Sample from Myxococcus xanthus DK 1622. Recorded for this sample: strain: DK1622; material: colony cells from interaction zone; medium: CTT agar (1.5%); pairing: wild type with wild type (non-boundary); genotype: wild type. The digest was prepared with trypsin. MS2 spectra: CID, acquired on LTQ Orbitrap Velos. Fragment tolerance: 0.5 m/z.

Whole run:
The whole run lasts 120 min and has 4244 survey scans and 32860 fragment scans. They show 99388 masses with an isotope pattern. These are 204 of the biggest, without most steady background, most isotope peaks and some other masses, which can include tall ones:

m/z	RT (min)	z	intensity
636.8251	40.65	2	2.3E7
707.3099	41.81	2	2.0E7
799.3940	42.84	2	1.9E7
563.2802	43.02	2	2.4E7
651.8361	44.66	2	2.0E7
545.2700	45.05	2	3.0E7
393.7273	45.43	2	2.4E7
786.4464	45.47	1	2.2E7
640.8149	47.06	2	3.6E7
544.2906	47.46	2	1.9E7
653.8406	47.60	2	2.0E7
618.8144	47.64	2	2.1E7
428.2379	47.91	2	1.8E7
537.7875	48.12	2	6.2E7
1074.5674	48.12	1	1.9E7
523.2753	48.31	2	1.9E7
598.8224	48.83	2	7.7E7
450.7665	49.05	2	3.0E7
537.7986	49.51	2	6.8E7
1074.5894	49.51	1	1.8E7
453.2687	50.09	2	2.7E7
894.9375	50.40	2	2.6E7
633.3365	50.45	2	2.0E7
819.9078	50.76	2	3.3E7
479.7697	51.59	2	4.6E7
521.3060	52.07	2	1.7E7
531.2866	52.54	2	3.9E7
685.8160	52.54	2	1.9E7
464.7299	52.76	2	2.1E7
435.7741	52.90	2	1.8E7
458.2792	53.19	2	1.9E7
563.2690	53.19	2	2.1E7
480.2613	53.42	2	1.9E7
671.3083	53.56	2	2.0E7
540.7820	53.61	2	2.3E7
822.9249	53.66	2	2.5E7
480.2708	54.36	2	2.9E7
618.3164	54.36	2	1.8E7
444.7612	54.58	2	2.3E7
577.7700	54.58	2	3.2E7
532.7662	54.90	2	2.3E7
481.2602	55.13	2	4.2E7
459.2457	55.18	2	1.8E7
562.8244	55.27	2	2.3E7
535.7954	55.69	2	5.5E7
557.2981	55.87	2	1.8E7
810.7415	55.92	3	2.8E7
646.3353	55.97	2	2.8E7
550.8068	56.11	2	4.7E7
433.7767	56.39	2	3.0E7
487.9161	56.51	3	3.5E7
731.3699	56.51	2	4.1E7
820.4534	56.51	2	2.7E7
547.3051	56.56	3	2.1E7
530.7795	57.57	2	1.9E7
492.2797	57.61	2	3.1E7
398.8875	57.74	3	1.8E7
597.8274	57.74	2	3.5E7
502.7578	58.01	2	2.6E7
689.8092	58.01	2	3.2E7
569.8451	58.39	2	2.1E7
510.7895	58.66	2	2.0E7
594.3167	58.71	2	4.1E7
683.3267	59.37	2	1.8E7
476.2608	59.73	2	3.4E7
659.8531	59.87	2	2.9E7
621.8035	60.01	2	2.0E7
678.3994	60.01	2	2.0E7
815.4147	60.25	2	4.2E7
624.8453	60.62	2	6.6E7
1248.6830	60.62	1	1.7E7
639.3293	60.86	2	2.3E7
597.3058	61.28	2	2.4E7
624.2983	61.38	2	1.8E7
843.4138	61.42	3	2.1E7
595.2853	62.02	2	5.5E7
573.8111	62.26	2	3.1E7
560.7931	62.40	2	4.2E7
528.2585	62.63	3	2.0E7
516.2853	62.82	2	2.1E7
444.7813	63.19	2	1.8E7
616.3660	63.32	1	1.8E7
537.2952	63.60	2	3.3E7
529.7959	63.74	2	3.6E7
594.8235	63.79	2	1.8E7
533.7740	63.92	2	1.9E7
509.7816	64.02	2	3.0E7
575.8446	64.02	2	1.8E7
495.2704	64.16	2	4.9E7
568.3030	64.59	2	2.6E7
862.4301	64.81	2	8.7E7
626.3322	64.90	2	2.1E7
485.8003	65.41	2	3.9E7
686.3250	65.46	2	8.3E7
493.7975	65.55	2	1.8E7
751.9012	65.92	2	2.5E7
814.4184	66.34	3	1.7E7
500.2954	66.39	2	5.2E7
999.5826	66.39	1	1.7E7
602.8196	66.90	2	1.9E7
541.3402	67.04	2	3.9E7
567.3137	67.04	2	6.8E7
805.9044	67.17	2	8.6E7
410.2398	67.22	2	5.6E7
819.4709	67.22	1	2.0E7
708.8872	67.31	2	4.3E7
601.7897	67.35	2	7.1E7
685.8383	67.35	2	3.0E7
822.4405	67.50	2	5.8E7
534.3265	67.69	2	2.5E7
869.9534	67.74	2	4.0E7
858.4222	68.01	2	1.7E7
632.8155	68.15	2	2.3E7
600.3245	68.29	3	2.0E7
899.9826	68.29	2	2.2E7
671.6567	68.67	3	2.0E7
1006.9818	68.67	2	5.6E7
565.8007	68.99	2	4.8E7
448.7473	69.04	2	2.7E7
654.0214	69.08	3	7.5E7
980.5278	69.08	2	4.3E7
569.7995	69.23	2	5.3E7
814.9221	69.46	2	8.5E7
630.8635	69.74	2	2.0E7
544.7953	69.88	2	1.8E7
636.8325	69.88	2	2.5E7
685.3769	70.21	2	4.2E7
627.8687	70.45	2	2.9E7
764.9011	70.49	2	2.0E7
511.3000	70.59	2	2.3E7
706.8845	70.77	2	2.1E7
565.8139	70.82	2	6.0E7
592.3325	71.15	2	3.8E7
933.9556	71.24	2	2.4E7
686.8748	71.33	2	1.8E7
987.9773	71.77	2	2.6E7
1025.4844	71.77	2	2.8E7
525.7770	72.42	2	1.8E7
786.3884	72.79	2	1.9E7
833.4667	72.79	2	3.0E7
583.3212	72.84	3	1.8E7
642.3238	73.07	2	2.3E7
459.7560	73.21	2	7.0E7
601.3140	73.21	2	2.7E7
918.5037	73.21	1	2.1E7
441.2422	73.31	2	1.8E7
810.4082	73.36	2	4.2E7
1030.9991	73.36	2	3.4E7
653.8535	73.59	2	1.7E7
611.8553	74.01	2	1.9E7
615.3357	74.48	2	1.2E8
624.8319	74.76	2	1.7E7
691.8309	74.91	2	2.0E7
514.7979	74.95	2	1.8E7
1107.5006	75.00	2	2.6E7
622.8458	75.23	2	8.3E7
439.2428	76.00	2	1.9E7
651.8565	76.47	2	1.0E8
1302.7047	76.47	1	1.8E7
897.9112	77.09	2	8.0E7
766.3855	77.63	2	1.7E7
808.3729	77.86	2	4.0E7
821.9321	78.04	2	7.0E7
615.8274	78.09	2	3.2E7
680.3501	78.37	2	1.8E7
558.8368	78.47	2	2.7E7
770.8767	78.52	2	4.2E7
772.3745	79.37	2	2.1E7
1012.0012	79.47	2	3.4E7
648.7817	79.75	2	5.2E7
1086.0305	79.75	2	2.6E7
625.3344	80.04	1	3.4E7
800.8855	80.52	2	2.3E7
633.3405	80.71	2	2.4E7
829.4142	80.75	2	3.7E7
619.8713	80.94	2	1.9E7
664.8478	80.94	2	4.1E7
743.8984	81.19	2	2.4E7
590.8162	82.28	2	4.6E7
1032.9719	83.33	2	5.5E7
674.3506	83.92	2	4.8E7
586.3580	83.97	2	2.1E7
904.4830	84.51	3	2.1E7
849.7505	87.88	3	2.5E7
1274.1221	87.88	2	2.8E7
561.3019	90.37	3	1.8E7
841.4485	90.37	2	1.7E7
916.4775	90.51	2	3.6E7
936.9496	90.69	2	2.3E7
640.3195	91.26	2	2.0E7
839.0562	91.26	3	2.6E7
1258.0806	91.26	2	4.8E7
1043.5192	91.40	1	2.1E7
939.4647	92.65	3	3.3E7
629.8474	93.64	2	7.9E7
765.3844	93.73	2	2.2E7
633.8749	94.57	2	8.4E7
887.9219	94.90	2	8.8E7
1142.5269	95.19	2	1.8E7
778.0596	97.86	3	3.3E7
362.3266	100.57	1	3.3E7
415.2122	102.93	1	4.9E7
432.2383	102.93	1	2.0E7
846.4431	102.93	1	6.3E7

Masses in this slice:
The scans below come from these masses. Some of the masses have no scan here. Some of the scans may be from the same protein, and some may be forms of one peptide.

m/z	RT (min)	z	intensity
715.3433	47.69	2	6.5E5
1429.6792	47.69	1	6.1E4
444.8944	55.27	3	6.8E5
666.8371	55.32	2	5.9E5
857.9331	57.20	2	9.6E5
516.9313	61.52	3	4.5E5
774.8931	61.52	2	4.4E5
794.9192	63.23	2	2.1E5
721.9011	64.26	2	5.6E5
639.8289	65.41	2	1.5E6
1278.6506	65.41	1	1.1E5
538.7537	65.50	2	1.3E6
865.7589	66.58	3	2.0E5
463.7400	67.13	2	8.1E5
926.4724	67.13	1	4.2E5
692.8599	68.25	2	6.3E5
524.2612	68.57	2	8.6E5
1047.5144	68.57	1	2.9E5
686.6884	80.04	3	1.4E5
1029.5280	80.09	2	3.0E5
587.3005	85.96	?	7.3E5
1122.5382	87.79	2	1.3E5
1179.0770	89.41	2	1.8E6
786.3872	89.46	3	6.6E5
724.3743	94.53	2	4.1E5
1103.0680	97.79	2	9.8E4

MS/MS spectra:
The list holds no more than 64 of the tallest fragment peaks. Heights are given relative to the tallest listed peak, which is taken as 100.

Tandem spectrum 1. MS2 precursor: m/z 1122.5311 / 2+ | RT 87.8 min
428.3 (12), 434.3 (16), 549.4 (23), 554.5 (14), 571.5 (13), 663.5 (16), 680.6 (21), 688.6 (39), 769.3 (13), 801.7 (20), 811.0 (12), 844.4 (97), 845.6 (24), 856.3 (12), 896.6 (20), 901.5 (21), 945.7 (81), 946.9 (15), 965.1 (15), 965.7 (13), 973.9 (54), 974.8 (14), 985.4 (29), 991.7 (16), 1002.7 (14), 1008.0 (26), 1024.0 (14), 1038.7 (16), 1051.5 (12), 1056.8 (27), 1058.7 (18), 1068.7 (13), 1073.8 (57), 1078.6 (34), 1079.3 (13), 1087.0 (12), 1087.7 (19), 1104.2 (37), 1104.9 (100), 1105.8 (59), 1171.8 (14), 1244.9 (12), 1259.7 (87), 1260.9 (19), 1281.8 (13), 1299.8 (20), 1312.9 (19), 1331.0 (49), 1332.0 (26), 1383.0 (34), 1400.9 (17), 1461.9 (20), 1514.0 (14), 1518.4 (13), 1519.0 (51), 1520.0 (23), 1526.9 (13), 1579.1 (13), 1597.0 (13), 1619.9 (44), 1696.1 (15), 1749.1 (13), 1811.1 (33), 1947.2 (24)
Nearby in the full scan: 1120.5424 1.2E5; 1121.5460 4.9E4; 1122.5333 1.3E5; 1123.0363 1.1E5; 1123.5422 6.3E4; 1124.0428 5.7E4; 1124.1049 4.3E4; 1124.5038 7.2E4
Candidates, best first:
1. APEPTETGMAWQTPVVDWTK (prob. 99%)
Fragment assignments: 844.4 is y7 | 1259.7 is y10 | 945.7 is y8 | 1073.8 is y9 | 1519.0 is y13 | 1331.0 is y11 | 1619.9 is y14 | 1811.1 is b17 | 985.4 is b10 | 1056.8 is y9-NH3 | 1332.0 is y11 13C | 1947.2 is y17 | 845.6 is y7 13C | 1520.0 is y13 13C | 549.4 is y4 | 1461.9 is y12 | 896.6 is b9-H2O | 1299.8 is b12 | 1312.9 is y11-H2O | 1260.9 is y10 13C | 1400.9 is b13 | 434.3 is y3 | 1038.7 is y18++ | 1696.1 is b16 | 946.9 is y8 13C | 1171.8 is b11 | 1749.1 is y15 | 1281.8 is b12-H2O | 1597.0 is b15

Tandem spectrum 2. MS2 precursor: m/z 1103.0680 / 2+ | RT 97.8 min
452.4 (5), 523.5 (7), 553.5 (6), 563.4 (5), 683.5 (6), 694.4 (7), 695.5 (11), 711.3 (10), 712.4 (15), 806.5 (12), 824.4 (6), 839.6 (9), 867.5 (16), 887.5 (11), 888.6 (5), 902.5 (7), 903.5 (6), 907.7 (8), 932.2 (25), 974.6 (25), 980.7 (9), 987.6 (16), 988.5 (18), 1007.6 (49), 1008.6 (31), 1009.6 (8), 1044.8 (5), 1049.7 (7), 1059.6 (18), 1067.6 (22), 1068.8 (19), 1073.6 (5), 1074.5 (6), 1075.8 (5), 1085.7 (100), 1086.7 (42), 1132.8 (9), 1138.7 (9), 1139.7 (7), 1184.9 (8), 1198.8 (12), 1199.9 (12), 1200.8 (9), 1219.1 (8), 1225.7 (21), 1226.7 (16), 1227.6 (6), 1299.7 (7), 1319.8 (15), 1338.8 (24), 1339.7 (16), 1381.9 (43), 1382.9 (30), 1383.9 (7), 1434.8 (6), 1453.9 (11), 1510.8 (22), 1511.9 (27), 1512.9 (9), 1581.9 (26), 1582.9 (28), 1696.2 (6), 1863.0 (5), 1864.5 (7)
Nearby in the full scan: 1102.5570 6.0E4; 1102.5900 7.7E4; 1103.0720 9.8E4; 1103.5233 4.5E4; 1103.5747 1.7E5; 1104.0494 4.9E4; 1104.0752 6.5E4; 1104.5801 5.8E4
Candidates, best first:
1. VKDPALAGDLSMPAFQIFER (prob. 90%)
Fragment assignments: 1007.6 is y8 | 1008.6 is y8 13C | 1582.9 is y14 13C | 1581.9 is y14 | 932.2 is y17++ | 1338.8 is y11 | 1067.6 is b11 | 1510.8 is y13 | 1225.7 is y10 | 1339.7 is y11 13C | 1226.7 is y10 13C | 867.5 is b9 | 1198.8 is b12 | 695.5 is b7 | 1453.9 is y12 | 980.7 is b10 or y18-H2O++ | 1138.7 is y9 | 839.6 is y6 or a9 | 1139.7 is y9 13C | 1049.7 is b11-H2O | 1863.0 is y17 | 1044.8 is y19-H2O++

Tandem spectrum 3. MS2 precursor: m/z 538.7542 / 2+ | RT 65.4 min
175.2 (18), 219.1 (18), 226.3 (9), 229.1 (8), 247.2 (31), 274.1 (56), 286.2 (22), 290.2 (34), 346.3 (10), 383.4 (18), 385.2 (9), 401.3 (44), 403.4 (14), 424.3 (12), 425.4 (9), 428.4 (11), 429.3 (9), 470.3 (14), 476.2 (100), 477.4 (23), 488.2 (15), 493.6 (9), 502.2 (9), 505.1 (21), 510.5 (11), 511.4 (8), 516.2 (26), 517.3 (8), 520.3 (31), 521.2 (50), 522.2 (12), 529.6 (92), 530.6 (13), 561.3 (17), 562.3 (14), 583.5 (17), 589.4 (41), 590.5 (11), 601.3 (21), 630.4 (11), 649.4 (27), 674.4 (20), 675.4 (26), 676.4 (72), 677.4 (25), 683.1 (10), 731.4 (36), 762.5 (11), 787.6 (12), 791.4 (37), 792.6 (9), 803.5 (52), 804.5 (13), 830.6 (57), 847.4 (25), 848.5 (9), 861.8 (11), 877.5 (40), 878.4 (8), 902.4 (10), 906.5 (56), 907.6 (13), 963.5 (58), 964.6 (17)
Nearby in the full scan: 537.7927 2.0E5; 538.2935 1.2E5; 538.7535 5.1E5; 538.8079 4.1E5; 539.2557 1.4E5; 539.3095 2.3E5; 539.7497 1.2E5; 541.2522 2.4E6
Candidates, best first:
1. LGDDSLWDR (prob. 99%)
Fragment assignments: 476.2 is y3 | 529.6 is parent-H2O++ | 676.4 is y5 | 963.5 is y8 | 906.5 is y7 | 401.3 is b4 | 589.4 is y4 | 791.4 is y6 | 290.2 is y2 | 677.4 is y5 13C | 477.4 is y3 13C | 286.2 is b3 | 601.3 is b6 | 175.2 is y1 | 964.6 is y8 13C | 488.2 is b5 | 470.3 is b5-H2O | 907.6 is y7 13C | 787.6 is b7 | 590.5 is y4 13C | 902.4 is b8

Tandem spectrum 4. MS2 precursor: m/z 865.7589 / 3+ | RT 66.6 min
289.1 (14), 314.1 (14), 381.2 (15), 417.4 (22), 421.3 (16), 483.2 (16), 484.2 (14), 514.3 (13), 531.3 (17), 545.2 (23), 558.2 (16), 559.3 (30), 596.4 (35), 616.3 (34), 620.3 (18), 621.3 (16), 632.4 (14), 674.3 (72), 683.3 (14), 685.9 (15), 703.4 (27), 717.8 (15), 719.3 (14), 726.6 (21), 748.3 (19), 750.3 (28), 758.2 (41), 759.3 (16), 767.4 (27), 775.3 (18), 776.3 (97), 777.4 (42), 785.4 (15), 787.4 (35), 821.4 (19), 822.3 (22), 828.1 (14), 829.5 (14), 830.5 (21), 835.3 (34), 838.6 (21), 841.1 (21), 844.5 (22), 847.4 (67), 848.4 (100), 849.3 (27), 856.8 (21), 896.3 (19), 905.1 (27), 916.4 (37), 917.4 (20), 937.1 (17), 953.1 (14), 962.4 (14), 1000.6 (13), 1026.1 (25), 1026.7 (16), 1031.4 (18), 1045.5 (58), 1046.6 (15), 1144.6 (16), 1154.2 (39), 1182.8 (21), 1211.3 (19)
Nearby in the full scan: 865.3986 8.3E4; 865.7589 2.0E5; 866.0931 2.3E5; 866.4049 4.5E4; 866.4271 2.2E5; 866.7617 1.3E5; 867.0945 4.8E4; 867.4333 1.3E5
Candidates, best first:
1. NPSLAIKPDQSGDGAVEEIEQQGGR (prob. 99%)
Fragment assignments: 776.3 is b16++ | 674.3 is y6 | 1045.5 is y9 | 1154.2 is b22++ | 916.4 is y8 | 787.4 is y7 | 596.4 is b6 | 905.1 is b18++ | 1026.1 is b20++ | 545.2 is y5 | 830.5 is y16++ | 1182.8 is b23++ | 726.6 is b15++ | 917.4 is y8 13C | 1211.3 is b24++ | 821.4 is b8 or y16-H2O++ | 1144.6 is y10 | 483.2 is b5 | 289.1 is y3 | 1000.6 is y19++

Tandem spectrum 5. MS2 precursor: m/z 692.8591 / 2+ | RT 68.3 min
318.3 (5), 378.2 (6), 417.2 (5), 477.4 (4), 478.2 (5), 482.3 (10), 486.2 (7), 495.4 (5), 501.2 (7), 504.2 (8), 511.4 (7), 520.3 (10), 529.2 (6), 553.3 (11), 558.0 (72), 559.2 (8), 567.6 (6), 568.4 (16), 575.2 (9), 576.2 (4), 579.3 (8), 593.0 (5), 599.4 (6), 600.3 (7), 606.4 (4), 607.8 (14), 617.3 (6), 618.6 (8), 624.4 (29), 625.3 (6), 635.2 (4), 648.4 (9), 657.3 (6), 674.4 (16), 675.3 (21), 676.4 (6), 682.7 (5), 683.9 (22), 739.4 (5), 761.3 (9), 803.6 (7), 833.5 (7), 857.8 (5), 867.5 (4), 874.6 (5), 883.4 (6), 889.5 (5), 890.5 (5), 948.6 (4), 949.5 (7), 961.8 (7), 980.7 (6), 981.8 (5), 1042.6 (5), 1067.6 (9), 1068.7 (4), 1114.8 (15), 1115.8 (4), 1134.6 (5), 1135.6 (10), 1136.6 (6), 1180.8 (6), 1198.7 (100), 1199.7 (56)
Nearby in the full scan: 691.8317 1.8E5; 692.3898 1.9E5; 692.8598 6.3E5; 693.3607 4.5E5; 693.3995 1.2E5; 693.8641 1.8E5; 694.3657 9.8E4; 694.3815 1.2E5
Against scan 2, this peptide measures about 820.42 Da lighter. Shared peaks include scan 2's b9, b11 and b12. Shifted by that mass: that scan's y9 to 318.3 (y3 here), y14 to 761.3 (y8 here), y17 to 1042.6 (y11 here).
Candidates, best first:
1. VKDPALAGDLSMPA (prob. 99%)
Fragment assignments: 1198.7 is b12 | 1199.7 is b12 13C | 624.4 is b6 | 683.9 is parent-H2O++ | 648.4 is b13++ | 761.3 is y8 | 1067.6 is b11 | 511.4 is b5 | 980.7 is b10 | 625.3 is b6 13C | 1042.6 is y11 | 318.3 is y3 | 981.8 is b10 13C | 606.4 is b6-H2O | 867.5 is b9 | 1068.7 is b11 13C

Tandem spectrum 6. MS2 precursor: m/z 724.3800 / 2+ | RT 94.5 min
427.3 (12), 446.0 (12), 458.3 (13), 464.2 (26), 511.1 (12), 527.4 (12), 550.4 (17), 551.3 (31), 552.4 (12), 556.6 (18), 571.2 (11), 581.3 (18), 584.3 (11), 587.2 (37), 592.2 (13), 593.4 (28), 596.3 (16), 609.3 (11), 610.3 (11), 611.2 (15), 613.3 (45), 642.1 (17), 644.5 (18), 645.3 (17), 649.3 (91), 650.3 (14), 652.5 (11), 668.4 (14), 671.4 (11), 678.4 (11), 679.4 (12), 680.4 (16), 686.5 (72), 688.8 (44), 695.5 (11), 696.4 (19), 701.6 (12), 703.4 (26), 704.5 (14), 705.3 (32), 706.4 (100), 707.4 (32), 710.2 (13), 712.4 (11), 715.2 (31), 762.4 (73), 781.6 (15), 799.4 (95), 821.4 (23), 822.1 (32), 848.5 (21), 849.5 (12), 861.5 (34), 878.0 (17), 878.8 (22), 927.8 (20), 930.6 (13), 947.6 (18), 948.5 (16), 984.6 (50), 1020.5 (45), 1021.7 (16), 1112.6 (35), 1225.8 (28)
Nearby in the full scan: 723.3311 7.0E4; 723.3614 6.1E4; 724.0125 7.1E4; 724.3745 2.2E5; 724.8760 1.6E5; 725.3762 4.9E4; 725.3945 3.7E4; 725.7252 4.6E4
Candidates, best first:
1. TQLDEVLGQQIGF (prob. 99%)
Fragment assignments: 799.4 is b7 | 649.3 is y6 | 762.4 is y7 | 686.5 is b6 | 984.6 is b9 | 587.2 is b5 | 1112.6 is b10 | 861.5 is y8 | 715.2 is parent-H2O++ | 1225.8 is b11 | 464.2 is y4 | 650.3 is y6 13C | 668.4 is b6-H2O | 592.2 is y5 | 458.3 is b4

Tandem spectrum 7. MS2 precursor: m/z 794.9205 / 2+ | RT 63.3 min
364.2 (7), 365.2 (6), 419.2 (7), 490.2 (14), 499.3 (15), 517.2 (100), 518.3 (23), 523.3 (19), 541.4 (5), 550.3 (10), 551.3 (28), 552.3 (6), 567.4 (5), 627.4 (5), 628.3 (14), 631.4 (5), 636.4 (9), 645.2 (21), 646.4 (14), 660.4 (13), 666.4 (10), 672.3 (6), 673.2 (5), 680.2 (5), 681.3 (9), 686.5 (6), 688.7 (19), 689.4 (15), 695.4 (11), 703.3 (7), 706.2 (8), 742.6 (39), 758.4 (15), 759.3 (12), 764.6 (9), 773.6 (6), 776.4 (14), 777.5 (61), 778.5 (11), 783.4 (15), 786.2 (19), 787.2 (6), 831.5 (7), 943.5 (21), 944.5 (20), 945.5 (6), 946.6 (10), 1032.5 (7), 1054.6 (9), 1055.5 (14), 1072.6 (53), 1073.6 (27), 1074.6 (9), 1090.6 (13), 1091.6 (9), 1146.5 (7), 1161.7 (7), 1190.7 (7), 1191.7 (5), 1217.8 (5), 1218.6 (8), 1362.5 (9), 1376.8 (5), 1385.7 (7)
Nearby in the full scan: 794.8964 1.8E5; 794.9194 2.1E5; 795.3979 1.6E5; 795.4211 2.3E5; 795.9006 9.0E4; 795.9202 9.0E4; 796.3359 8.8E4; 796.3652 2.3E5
Candidates, best first:
1. LVTGGAFGQLQPSEGK (prob. 99%)
Fragment assignments: 517.2 is y5 | 1072.6 is b11 | 1073.6 is b11 13C | 518.3 is y5 13C | 943.5 is y9 | 645.2 is y6 | 944.5 is b10 | 786.2 is parent-H2O++ | 758.4 is y7 | 499.3 is b6 | 646.4 is b7 | 1055.5 is b11-NH3 | 628.3 is b7-H2O or y6-NH3 | 1090.6 is y10 | 1054.6 is b11-H2O | 1091.6 is y10 13C | 1218.6 is y12 | 703.3 is b8 | 1161.7 is y11 | 831.5 is b9 | 1385.7 is b14 | 945.5 is b10 13C | 627.4 is y6-H2O

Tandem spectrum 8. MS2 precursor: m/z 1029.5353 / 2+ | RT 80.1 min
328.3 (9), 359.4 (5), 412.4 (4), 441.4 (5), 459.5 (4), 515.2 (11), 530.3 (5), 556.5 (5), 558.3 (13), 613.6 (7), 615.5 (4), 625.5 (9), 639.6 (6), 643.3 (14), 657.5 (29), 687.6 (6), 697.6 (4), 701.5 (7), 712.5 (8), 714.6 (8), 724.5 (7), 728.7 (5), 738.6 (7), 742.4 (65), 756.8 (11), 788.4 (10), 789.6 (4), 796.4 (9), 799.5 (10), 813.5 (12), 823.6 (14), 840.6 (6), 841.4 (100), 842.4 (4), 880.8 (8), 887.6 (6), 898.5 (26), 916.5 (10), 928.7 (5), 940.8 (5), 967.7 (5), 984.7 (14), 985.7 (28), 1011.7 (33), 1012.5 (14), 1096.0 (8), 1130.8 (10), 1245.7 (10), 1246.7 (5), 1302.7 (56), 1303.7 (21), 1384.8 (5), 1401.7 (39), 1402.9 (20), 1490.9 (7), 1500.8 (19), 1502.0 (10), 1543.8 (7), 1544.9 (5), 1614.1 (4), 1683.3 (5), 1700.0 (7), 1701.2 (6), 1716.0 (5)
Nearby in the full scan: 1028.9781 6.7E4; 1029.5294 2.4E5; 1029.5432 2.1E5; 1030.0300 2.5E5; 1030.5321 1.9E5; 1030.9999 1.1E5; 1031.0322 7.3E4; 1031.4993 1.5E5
Candidates, best first:
1. VPFTLVVGDNEVSGEGVSPR (prob. 99%)
Fragment assignments: 1302.7 is y13 | 1401.7 is y14 | 657.5 is b6 | 1303.7 is y13 13C | 1402.9 is y14 13C | 1500.8 is y15 | 558.3 is b5 | 813.5 is b8 | 756.8 is b7 | 515.2 is y5 | 788.4 is y8 | 1130.8 is y11 | 1245.7 is y12 | 1502.0 is y15 13C | 1700.0 is b17 | 738.6 is b7-H2O | 1543.8 is b15 | 639.6 is b6-H2O | 1701.2 is b17 13C | 887.6 is y9 | 1384.8 is y14-NH3 | 728.7 is a7 | 1544.9 is b15 13C | 1246.7 is y12 13C | 441.4 is y4-NH3 | 359.4 is y3 | 928.7 is b9 | 530.3 is a5

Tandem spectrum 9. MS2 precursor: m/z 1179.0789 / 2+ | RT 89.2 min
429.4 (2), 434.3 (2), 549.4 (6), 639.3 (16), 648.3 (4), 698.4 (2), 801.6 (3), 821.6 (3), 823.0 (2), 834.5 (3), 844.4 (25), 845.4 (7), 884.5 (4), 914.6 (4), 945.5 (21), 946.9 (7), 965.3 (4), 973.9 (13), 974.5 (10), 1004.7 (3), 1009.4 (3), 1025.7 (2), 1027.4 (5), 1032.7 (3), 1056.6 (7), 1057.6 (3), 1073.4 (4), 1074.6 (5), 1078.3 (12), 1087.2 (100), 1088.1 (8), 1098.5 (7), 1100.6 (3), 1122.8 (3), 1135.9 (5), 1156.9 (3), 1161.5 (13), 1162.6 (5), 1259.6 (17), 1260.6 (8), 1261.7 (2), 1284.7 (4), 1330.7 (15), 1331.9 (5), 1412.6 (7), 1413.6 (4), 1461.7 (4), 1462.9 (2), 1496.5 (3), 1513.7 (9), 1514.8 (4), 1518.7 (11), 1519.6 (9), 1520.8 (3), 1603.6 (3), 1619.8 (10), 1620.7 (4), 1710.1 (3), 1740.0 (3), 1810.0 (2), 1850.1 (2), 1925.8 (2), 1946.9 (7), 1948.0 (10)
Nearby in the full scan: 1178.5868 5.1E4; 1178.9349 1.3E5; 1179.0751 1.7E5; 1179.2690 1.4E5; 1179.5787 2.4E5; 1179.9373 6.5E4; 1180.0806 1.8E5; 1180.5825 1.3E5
Relative to scan 1, this peptide measures about 113.10 Da heavier. The peaks in common include scan 1's y8, y9, y10, y11, y12, y13, y14 and y17. Moved by the same mass: that scan's b10 to 1098.5 (b11 here), b12 to 1412.6 (b13 here), b13 to 1513.7 (b14 here).
Candidates, best first:
1. LAPEPTETGMAWQTPVVDWTK (prob. 99%)
Fragment assignments: 1087.2 is y19++ | 844.4 is y7 | 945.5 is y8 | 1259.6 is y10 | 1330.7 is y11 | 973.9 is y17++ | 1518.7 is y13 | 1619.8 is y14 | 1948.0 is y17 13C | 1519.6 is y13 13C | 1513.7 is b14 | 1260.6 is y10 13C | 1412.6 is b13 | 845.4 is y7 13C | 1056.6 is y9-NH3 | 1946.9 is y17 | 1098.5 is b11 | 549.4 is y4 | 1027.4 is b10 | 648.3 is y5 | 1461.7 is y12 | 1073.4 is y9 | 1620.7 is y14 13C | 1413.6 is b13 13C | 1514.8 is b14 13C | 1057.6 is y9-NH3 13C | 1009.4 is b10-H2O | 434.3 is y3

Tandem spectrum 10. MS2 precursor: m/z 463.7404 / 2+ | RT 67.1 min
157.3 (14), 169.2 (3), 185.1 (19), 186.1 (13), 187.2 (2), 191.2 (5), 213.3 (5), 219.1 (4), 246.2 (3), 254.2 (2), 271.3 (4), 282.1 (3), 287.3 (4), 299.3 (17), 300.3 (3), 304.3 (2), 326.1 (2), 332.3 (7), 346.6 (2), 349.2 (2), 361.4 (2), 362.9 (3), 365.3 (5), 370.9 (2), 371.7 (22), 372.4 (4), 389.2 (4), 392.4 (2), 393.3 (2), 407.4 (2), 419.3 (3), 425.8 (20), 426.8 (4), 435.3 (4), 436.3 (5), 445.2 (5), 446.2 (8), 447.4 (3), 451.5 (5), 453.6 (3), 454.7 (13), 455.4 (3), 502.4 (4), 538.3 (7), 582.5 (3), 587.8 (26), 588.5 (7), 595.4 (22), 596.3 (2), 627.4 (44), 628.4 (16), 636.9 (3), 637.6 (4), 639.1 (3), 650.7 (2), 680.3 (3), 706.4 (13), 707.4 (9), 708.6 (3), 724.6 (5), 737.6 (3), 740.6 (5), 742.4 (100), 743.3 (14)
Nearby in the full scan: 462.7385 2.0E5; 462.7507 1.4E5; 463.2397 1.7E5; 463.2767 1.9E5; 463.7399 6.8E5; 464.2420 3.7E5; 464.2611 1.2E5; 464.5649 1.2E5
Candidates, best first:
1. AIFGSFER (prob. 99%)
Fragment assignments: 742.4 is y6 | 595.4 is y5 | 371.7 is y6++ | 185.1 is b2 | 157.3 is a2 or y1-H2O | 743.3 is y6 13C | 454.7 is parent-H2O++ | 332.3 is b3 | 538.3 is y4 | 451.5 is y3 | 389.2 is b4 | 596.3 is y5 13C

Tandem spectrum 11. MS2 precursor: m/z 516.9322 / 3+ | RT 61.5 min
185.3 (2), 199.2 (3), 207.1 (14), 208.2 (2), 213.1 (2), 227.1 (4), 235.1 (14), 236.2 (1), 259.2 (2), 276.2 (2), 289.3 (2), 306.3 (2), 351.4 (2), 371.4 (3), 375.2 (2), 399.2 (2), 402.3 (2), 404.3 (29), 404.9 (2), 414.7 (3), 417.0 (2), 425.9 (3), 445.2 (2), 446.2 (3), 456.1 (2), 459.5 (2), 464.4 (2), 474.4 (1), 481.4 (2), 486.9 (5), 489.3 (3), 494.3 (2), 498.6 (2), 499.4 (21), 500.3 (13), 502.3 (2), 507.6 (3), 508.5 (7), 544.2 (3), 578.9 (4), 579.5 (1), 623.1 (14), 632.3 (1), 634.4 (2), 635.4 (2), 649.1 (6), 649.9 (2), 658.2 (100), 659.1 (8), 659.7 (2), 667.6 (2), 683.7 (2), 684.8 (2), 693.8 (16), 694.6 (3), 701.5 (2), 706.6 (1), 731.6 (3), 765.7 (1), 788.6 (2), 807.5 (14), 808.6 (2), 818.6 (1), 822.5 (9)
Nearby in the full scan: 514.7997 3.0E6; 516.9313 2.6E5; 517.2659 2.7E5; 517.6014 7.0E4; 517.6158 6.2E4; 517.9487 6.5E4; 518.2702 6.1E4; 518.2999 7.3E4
Candidates, best first:
1. YAASALGNHELAFGK (prob. 99%)
Fragment assignments: 658.2 is y13++ | 404.3 is y4-H2O | 693.8 is y14++ | 207.1 is a2 | 235.1 is b2 | 486.9 is y9++ | 578.9 is y11++ | 446.2 is b5-H2O | 351.4 is y3 | 464.4 is b5

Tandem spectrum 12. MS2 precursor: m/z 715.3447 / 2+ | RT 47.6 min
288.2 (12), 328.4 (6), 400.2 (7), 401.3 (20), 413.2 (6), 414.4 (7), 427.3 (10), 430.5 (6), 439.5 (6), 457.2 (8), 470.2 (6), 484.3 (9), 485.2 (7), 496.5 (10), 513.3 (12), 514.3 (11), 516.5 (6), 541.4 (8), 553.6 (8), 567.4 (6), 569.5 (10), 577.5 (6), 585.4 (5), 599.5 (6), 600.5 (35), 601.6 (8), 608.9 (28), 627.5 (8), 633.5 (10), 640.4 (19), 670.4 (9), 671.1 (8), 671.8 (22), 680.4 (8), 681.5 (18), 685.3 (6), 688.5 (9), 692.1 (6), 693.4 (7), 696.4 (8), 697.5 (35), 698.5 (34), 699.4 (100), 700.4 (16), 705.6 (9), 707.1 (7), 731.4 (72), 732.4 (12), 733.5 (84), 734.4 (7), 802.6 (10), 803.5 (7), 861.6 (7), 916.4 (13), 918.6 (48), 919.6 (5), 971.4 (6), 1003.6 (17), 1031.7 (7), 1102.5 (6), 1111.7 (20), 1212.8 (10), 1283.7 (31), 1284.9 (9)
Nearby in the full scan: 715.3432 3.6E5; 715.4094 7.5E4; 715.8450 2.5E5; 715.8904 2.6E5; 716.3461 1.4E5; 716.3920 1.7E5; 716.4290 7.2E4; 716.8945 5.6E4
Candidates, best first:
1. VVEVSGGAPDAETAQ (prob. 99%)
Fragment assignments: 699.4 is b8 | 731.4 is y7 | 1283.7 is b14 | 1111.7 is b12 | 1003.6 is y11 | 700.4 is b8 13C | 916.4 is y10 | 732.4 is y7 13C | 514.3 is b5 | 802.6 is y8 | 496.5 is b5-H2O | 427.3 is b4 | 1284.9 is b14 13C | 1102.5 is y12 | 328.4 is b3

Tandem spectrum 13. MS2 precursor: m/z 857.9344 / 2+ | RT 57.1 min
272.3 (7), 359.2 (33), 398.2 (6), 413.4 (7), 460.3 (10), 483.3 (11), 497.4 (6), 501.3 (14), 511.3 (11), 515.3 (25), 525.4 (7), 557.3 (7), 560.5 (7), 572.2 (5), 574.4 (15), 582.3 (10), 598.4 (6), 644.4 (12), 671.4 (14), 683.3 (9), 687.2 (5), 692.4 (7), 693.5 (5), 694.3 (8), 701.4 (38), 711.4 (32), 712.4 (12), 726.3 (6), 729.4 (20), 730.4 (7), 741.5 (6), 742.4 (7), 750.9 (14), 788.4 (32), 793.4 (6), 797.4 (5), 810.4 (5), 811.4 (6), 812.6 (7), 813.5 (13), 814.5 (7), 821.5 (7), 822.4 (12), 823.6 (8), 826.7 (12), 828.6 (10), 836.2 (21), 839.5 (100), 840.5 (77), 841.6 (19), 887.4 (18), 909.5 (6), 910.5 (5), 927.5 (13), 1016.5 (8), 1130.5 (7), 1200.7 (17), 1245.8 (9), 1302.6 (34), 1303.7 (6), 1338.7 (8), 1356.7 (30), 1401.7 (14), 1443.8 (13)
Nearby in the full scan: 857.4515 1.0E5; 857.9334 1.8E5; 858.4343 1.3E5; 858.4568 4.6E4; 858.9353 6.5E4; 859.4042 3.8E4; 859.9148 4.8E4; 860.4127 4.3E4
Compared with scan 8, the neutral mass is about 343.20 Da lighter. Recurring here: scan 8's y3, y5, y8, y9, y11, y13 and y14. Moved by the same mass: that scan's b7 to 413.4 (b4 here), b15 to 1200.7 (b12 here), b17 to 1356.7 (b14 here).
Candidates, best first:
1. TLVVGDNEVSGEGVSPR (prob. 99%)
Fragment assignments: 701.4 is y7 | 1302.6 is y13 | 359.2 is y3 | 788.4 is y8 | 1356.7 is b14 | 515.3 is y5 | 887.4 is y9 | 1200.7 is b12 | 750.9 is y15++ | 1401.7 is y14 | 671.4 is a7 | 1443.8 is b15 | 927.5 is b9 | 644.4 is y6 | 828.6 is b8 | 683.3 is y7-H2O | 1338.7 is b14-H2O | 1016.5 is y10 | 1130.5 is y11 | 692.4 is y14-H2O++ | 557.3 is a6 | 272.3 is y2 | 413.4 is b4 | 1303.7 is y13 13C | 811.4 is b8-NH3 | 909.5 is b9-H2O | 497.4 is y5-H2O | 810.4 is b8-H2O

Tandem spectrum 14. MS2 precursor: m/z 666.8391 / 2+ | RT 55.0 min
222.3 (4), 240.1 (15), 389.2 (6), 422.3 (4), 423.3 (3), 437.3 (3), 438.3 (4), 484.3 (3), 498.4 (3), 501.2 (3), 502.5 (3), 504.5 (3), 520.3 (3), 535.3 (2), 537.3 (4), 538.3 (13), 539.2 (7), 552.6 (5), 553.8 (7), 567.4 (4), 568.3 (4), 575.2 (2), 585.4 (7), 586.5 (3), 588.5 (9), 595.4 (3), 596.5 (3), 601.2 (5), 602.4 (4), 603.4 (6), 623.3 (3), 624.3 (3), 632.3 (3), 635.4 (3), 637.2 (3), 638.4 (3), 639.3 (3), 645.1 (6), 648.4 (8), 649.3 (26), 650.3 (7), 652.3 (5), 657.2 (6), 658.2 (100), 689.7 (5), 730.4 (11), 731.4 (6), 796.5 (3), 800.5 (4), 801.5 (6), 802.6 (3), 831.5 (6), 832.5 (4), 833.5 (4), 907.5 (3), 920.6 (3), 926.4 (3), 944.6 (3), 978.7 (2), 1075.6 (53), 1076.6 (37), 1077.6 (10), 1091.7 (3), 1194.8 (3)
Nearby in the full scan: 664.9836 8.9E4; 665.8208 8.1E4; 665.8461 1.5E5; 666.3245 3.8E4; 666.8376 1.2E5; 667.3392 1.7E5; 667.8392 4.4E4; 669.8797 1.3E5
Candidates, best first:
1. EKPFTPEDLEK (prob. 99%)
Fragment assignments: 658.2 is parent-H2O++ | 1075.6 is y9 | 1076.6 is y9 13C | 240.1 is b2-H2O | 538.3 is y9++ | 730.4 is y6 | 585.4 is b5-H2O | 831.5 is y7 | 801.5 is a7 | 603.4 is b5 | 731.4 is y6 13C | 389.2 is y3 | 832.5 is y7 13C | 926.4 is b8-H2O | 502.5 is b4 | 944.6 is b8 | 586.5 is b5-H2O 13C | 484.3 is b4-H2O | 978.7 is y8

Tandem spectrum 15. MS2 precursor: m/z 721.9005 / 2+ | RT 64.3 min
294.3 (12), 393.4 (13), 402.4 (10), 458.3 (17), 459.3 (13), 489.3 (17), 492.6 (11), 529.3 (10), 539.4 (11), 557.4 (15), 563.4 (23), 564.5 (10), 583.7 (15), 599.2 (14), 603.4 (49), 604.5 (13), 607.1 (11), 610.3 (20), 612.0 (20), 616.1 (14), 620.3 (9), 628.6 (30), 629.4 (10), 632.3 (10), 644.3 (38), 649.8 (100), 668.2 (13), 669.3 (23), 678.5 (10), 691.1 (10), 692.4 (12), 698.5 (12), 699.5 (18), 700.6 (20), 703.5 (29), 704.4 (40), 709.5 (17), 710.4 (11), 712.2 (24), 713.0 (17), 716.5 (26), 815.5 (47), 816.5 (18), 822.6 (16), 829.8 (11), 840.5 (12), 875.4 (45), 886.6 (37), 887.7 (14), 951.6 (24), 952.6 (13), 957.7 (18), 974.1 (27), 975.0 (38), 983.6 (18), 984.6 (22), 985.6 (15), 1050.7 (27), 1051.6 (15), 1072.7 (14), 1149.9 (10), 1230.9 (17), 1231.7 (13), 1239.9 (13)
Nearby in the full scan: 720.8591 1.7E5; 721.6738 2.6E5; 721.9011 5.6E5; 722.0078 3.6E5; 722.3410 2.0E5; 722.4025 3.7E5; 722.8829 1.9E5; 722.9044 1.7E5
Candidates, best first:
1. VLGTDAAVLNSGGIR (prob. 99%)
Fragment assignments: 603.4 is y6 | 815.5 is y8 | 886.6 is y9 | 628.6 is b7 | 716.5 is y7 | 610.3 is b7-H2O | 816.5 is y8 13C | 957.7 is y10 | 699.5 is y7-NH3 or a8 | 1230.9 is y13 | 458.3 is a5 | 489.3 is y5 | 709.5 is b8-H2O | 822.6 is b9-H2O | 557.4 is b6 | 616.1 is y13++ | 887.7 is y9 13C | 1072.7 is y11 | 1231.7 is y13 13C | 604.5 is y6 13C | 840.5 is b9 | 539.4 is b6-H2O | 529.3 is a6 | 402.4 is y4 | 629.4 is b7 13C

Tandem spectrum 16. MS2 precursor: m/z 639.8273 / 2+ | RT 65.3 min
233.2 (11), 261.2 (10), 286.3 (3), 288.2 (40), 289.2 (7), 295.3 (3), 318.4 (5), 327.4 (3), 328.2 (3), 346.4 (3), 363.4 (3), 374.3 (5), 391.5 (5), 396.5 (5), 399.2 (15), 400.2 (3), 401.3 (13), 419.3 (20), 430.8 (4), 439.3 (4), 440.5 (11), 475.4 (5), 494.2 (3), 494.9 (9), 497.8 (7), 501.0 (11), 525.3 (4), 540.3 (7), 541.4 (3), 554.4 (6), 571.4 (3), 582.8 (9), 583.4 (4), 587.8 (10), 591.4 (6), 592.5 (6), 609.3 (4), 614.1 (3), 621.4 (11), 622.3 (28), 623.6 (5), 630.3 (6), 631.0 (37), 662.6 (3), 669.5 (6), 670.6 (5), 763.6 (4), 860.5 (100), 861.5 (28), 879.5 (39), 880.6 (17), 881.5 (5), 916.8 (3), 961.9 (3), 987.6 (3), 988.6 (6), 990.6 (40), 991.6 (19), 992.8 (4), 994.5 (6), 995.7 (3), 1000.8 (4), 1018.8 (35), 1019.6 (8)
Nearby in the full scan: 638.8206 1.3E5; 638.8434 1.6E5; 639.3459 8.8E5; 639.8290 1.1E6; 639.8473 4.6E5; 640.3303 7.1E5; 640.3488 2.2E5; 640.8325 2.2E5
Candidates, best first:
1. FLGTPTAEVMGR (prob. 99%)
Fragment assignments: 860.5 is y8 | 631.0 is parent-H2O++ | 1018.8 is y10 | 861.5 is y8 13C | 419.3 is b4 | 401.3 is b4-H2O | 233.2 is a2 | 501.0 is y10-H2O++ | 261.2 is b2 | 591.4 is y5 | 318.4 is b3 | 763.6 is y7 | 363.4 is y3

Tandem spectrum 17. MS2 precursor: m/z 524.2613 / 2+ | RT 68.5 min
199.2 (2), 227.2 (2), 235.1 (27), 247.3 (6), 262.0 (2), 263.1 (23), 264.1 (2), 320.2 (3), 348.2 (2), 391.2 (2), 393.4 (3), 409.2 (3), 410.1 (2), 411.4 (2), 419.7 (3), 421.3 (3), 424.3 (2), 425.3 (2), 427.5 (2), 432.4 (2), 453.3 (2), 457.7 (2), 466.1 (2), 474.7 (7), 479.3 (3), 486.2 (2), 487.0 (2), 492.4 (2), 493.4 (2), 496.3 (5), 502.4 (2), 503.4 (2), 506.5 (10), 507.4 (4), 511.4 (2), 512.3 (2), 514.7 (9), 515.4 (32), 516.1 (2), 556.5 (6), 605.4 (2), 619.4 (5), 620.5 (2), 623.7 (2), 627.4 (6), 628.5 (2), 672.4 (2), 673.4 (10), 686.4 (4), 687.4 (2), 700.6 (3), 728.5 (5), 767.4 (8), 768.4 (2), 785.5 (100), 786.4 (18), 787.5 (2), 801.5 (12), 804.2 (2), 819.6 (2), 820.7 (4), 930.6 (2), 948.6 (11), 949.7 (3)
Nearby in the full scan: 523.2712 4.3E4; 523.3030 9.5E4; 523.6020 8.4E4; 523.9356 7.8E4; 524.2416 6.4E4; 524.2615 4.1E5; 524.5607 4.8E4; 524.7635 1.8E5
Candidates, best first:
1. VYGTAFFDK (prob. 99%)
Fragment assignments: 785.5 is y7 | 515.4 is parent-H2O++ | 235.1 is a2 | 263.1 is b2 | 948.6 is y8 | 767.4 is y7-H2O | 556.5 is y4 | 627.4 is y5 | 728.5 is y6 | 421.3 is b4 | 320.2 is b3 | 409.2 is y3 | 949.7 is y8 13C | 930.6 is y8-H2O | 492.4 is b5 | 628.5 is y5 13C

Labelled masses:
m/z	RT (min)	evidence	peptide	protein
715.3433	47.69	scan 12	VVEVSGGAPDAETAQ	5'-nucleotidase family protein (Q1D9I3)
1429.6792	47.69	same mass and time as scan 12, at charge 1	VVEVSGGAPDAETAQ	5'-nucleotidase family protein (Q1D9I3)
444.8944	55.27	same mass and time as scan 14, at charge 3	EKPFTPEDLEK	thrS
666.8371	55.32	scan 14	EKPFTPEDLEK	thrS
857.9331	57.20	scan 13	TLVVGDNEVSGEGVSPR	thrS
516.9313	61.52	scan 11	YAASALGNHELAFGK	5'-nucleotidase family protein (Q1D9I3)
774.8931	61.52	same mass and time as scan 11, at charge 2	YAASALGNHELAFGK	5'-nucleotidase family protein (Q1D9I3)
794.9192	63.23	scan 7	LVTGGAFGQLQPSEGK	5'-nucleotidase family protein (Q1D9I3)
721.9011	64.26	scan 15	VLGTDAAVLNSGGIR	5'-nucleotidase family protein (Q1D9I3)
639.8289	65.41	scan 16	FLGTPTAEVMGR	5'-nucleotidase family protein (Q1D9I3)
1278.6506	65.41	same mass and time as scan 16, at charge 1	FLGTPTAEVMGR	5'-nucleotidase family protein (Q1D9I3)
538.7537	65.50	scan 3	LGDDSLWDR	thrS
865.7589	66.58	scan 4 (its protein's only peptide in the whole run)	NPSLAIKPDQSGDGAVEEIEQQGGR	Uncharacterized protein (Q1DD65) (rests on one peptide)
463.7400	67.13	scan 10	AIFGSFER	thrS
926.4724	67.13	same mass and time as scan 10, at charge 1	AIFGSFER	thrS
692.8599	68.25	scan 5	VKDPALAGDLSMPA	5'-nucleotidase family protein (Q1D9I3)
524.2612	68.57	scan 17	VYGTAFFDK	thrS
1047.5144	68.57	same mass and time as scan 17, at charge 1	VYGTAFFDK	thrS
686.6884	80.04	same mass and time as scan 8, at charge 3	VPFTLVVGDNEVSGEGVSPR	thrS
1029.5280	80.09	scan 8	VPFTLVVGDNEVSGEGVSPR	thrS
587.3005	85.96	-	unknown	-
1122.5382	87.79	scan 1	APEPTETGMAWQTPVVDWTK	5'-nucleotidase family protein (Q1D9I3)
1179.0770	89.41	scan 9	LAPEPTETGMAWQTPVVDWTK	5'-nucleotidase family protein (Q1D9I3)
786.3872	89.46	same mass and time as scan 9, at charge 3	LAPEPTETGMAWQTPVVDWTK	5'-nucleotidase family protein (Q1D9I3)
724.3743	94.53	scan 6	TQLDEVLGQQIGF	5'-nucleotidase family protein (Q1D9I3)
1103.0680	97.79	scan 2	VKDPALAGDLSMPAFQIFER	5'-nucleotidase family protein (Q1D9I3)

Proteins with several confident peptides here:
- Scans 1, 2, 5, 6, 7, 9, 11, 12, 15 and 16: 10 peptides of 5'-nucleotidase family protein (MXAN_2470, Q1D9I3). These scans cover residues 56-71, 122-133, 136-150, 171-190, 319-333, 340-352, 375-389 and 478-498 of its 513 residues.
- Scans 3, 8, 10, 13, 14 and 17: 6 peptides of Threonine--tRNA ligase (thrS, Q1D6E3). These scans cover residues 113-123, 223-231, 435-443, 520-527 and 597-616 of its 642 residues.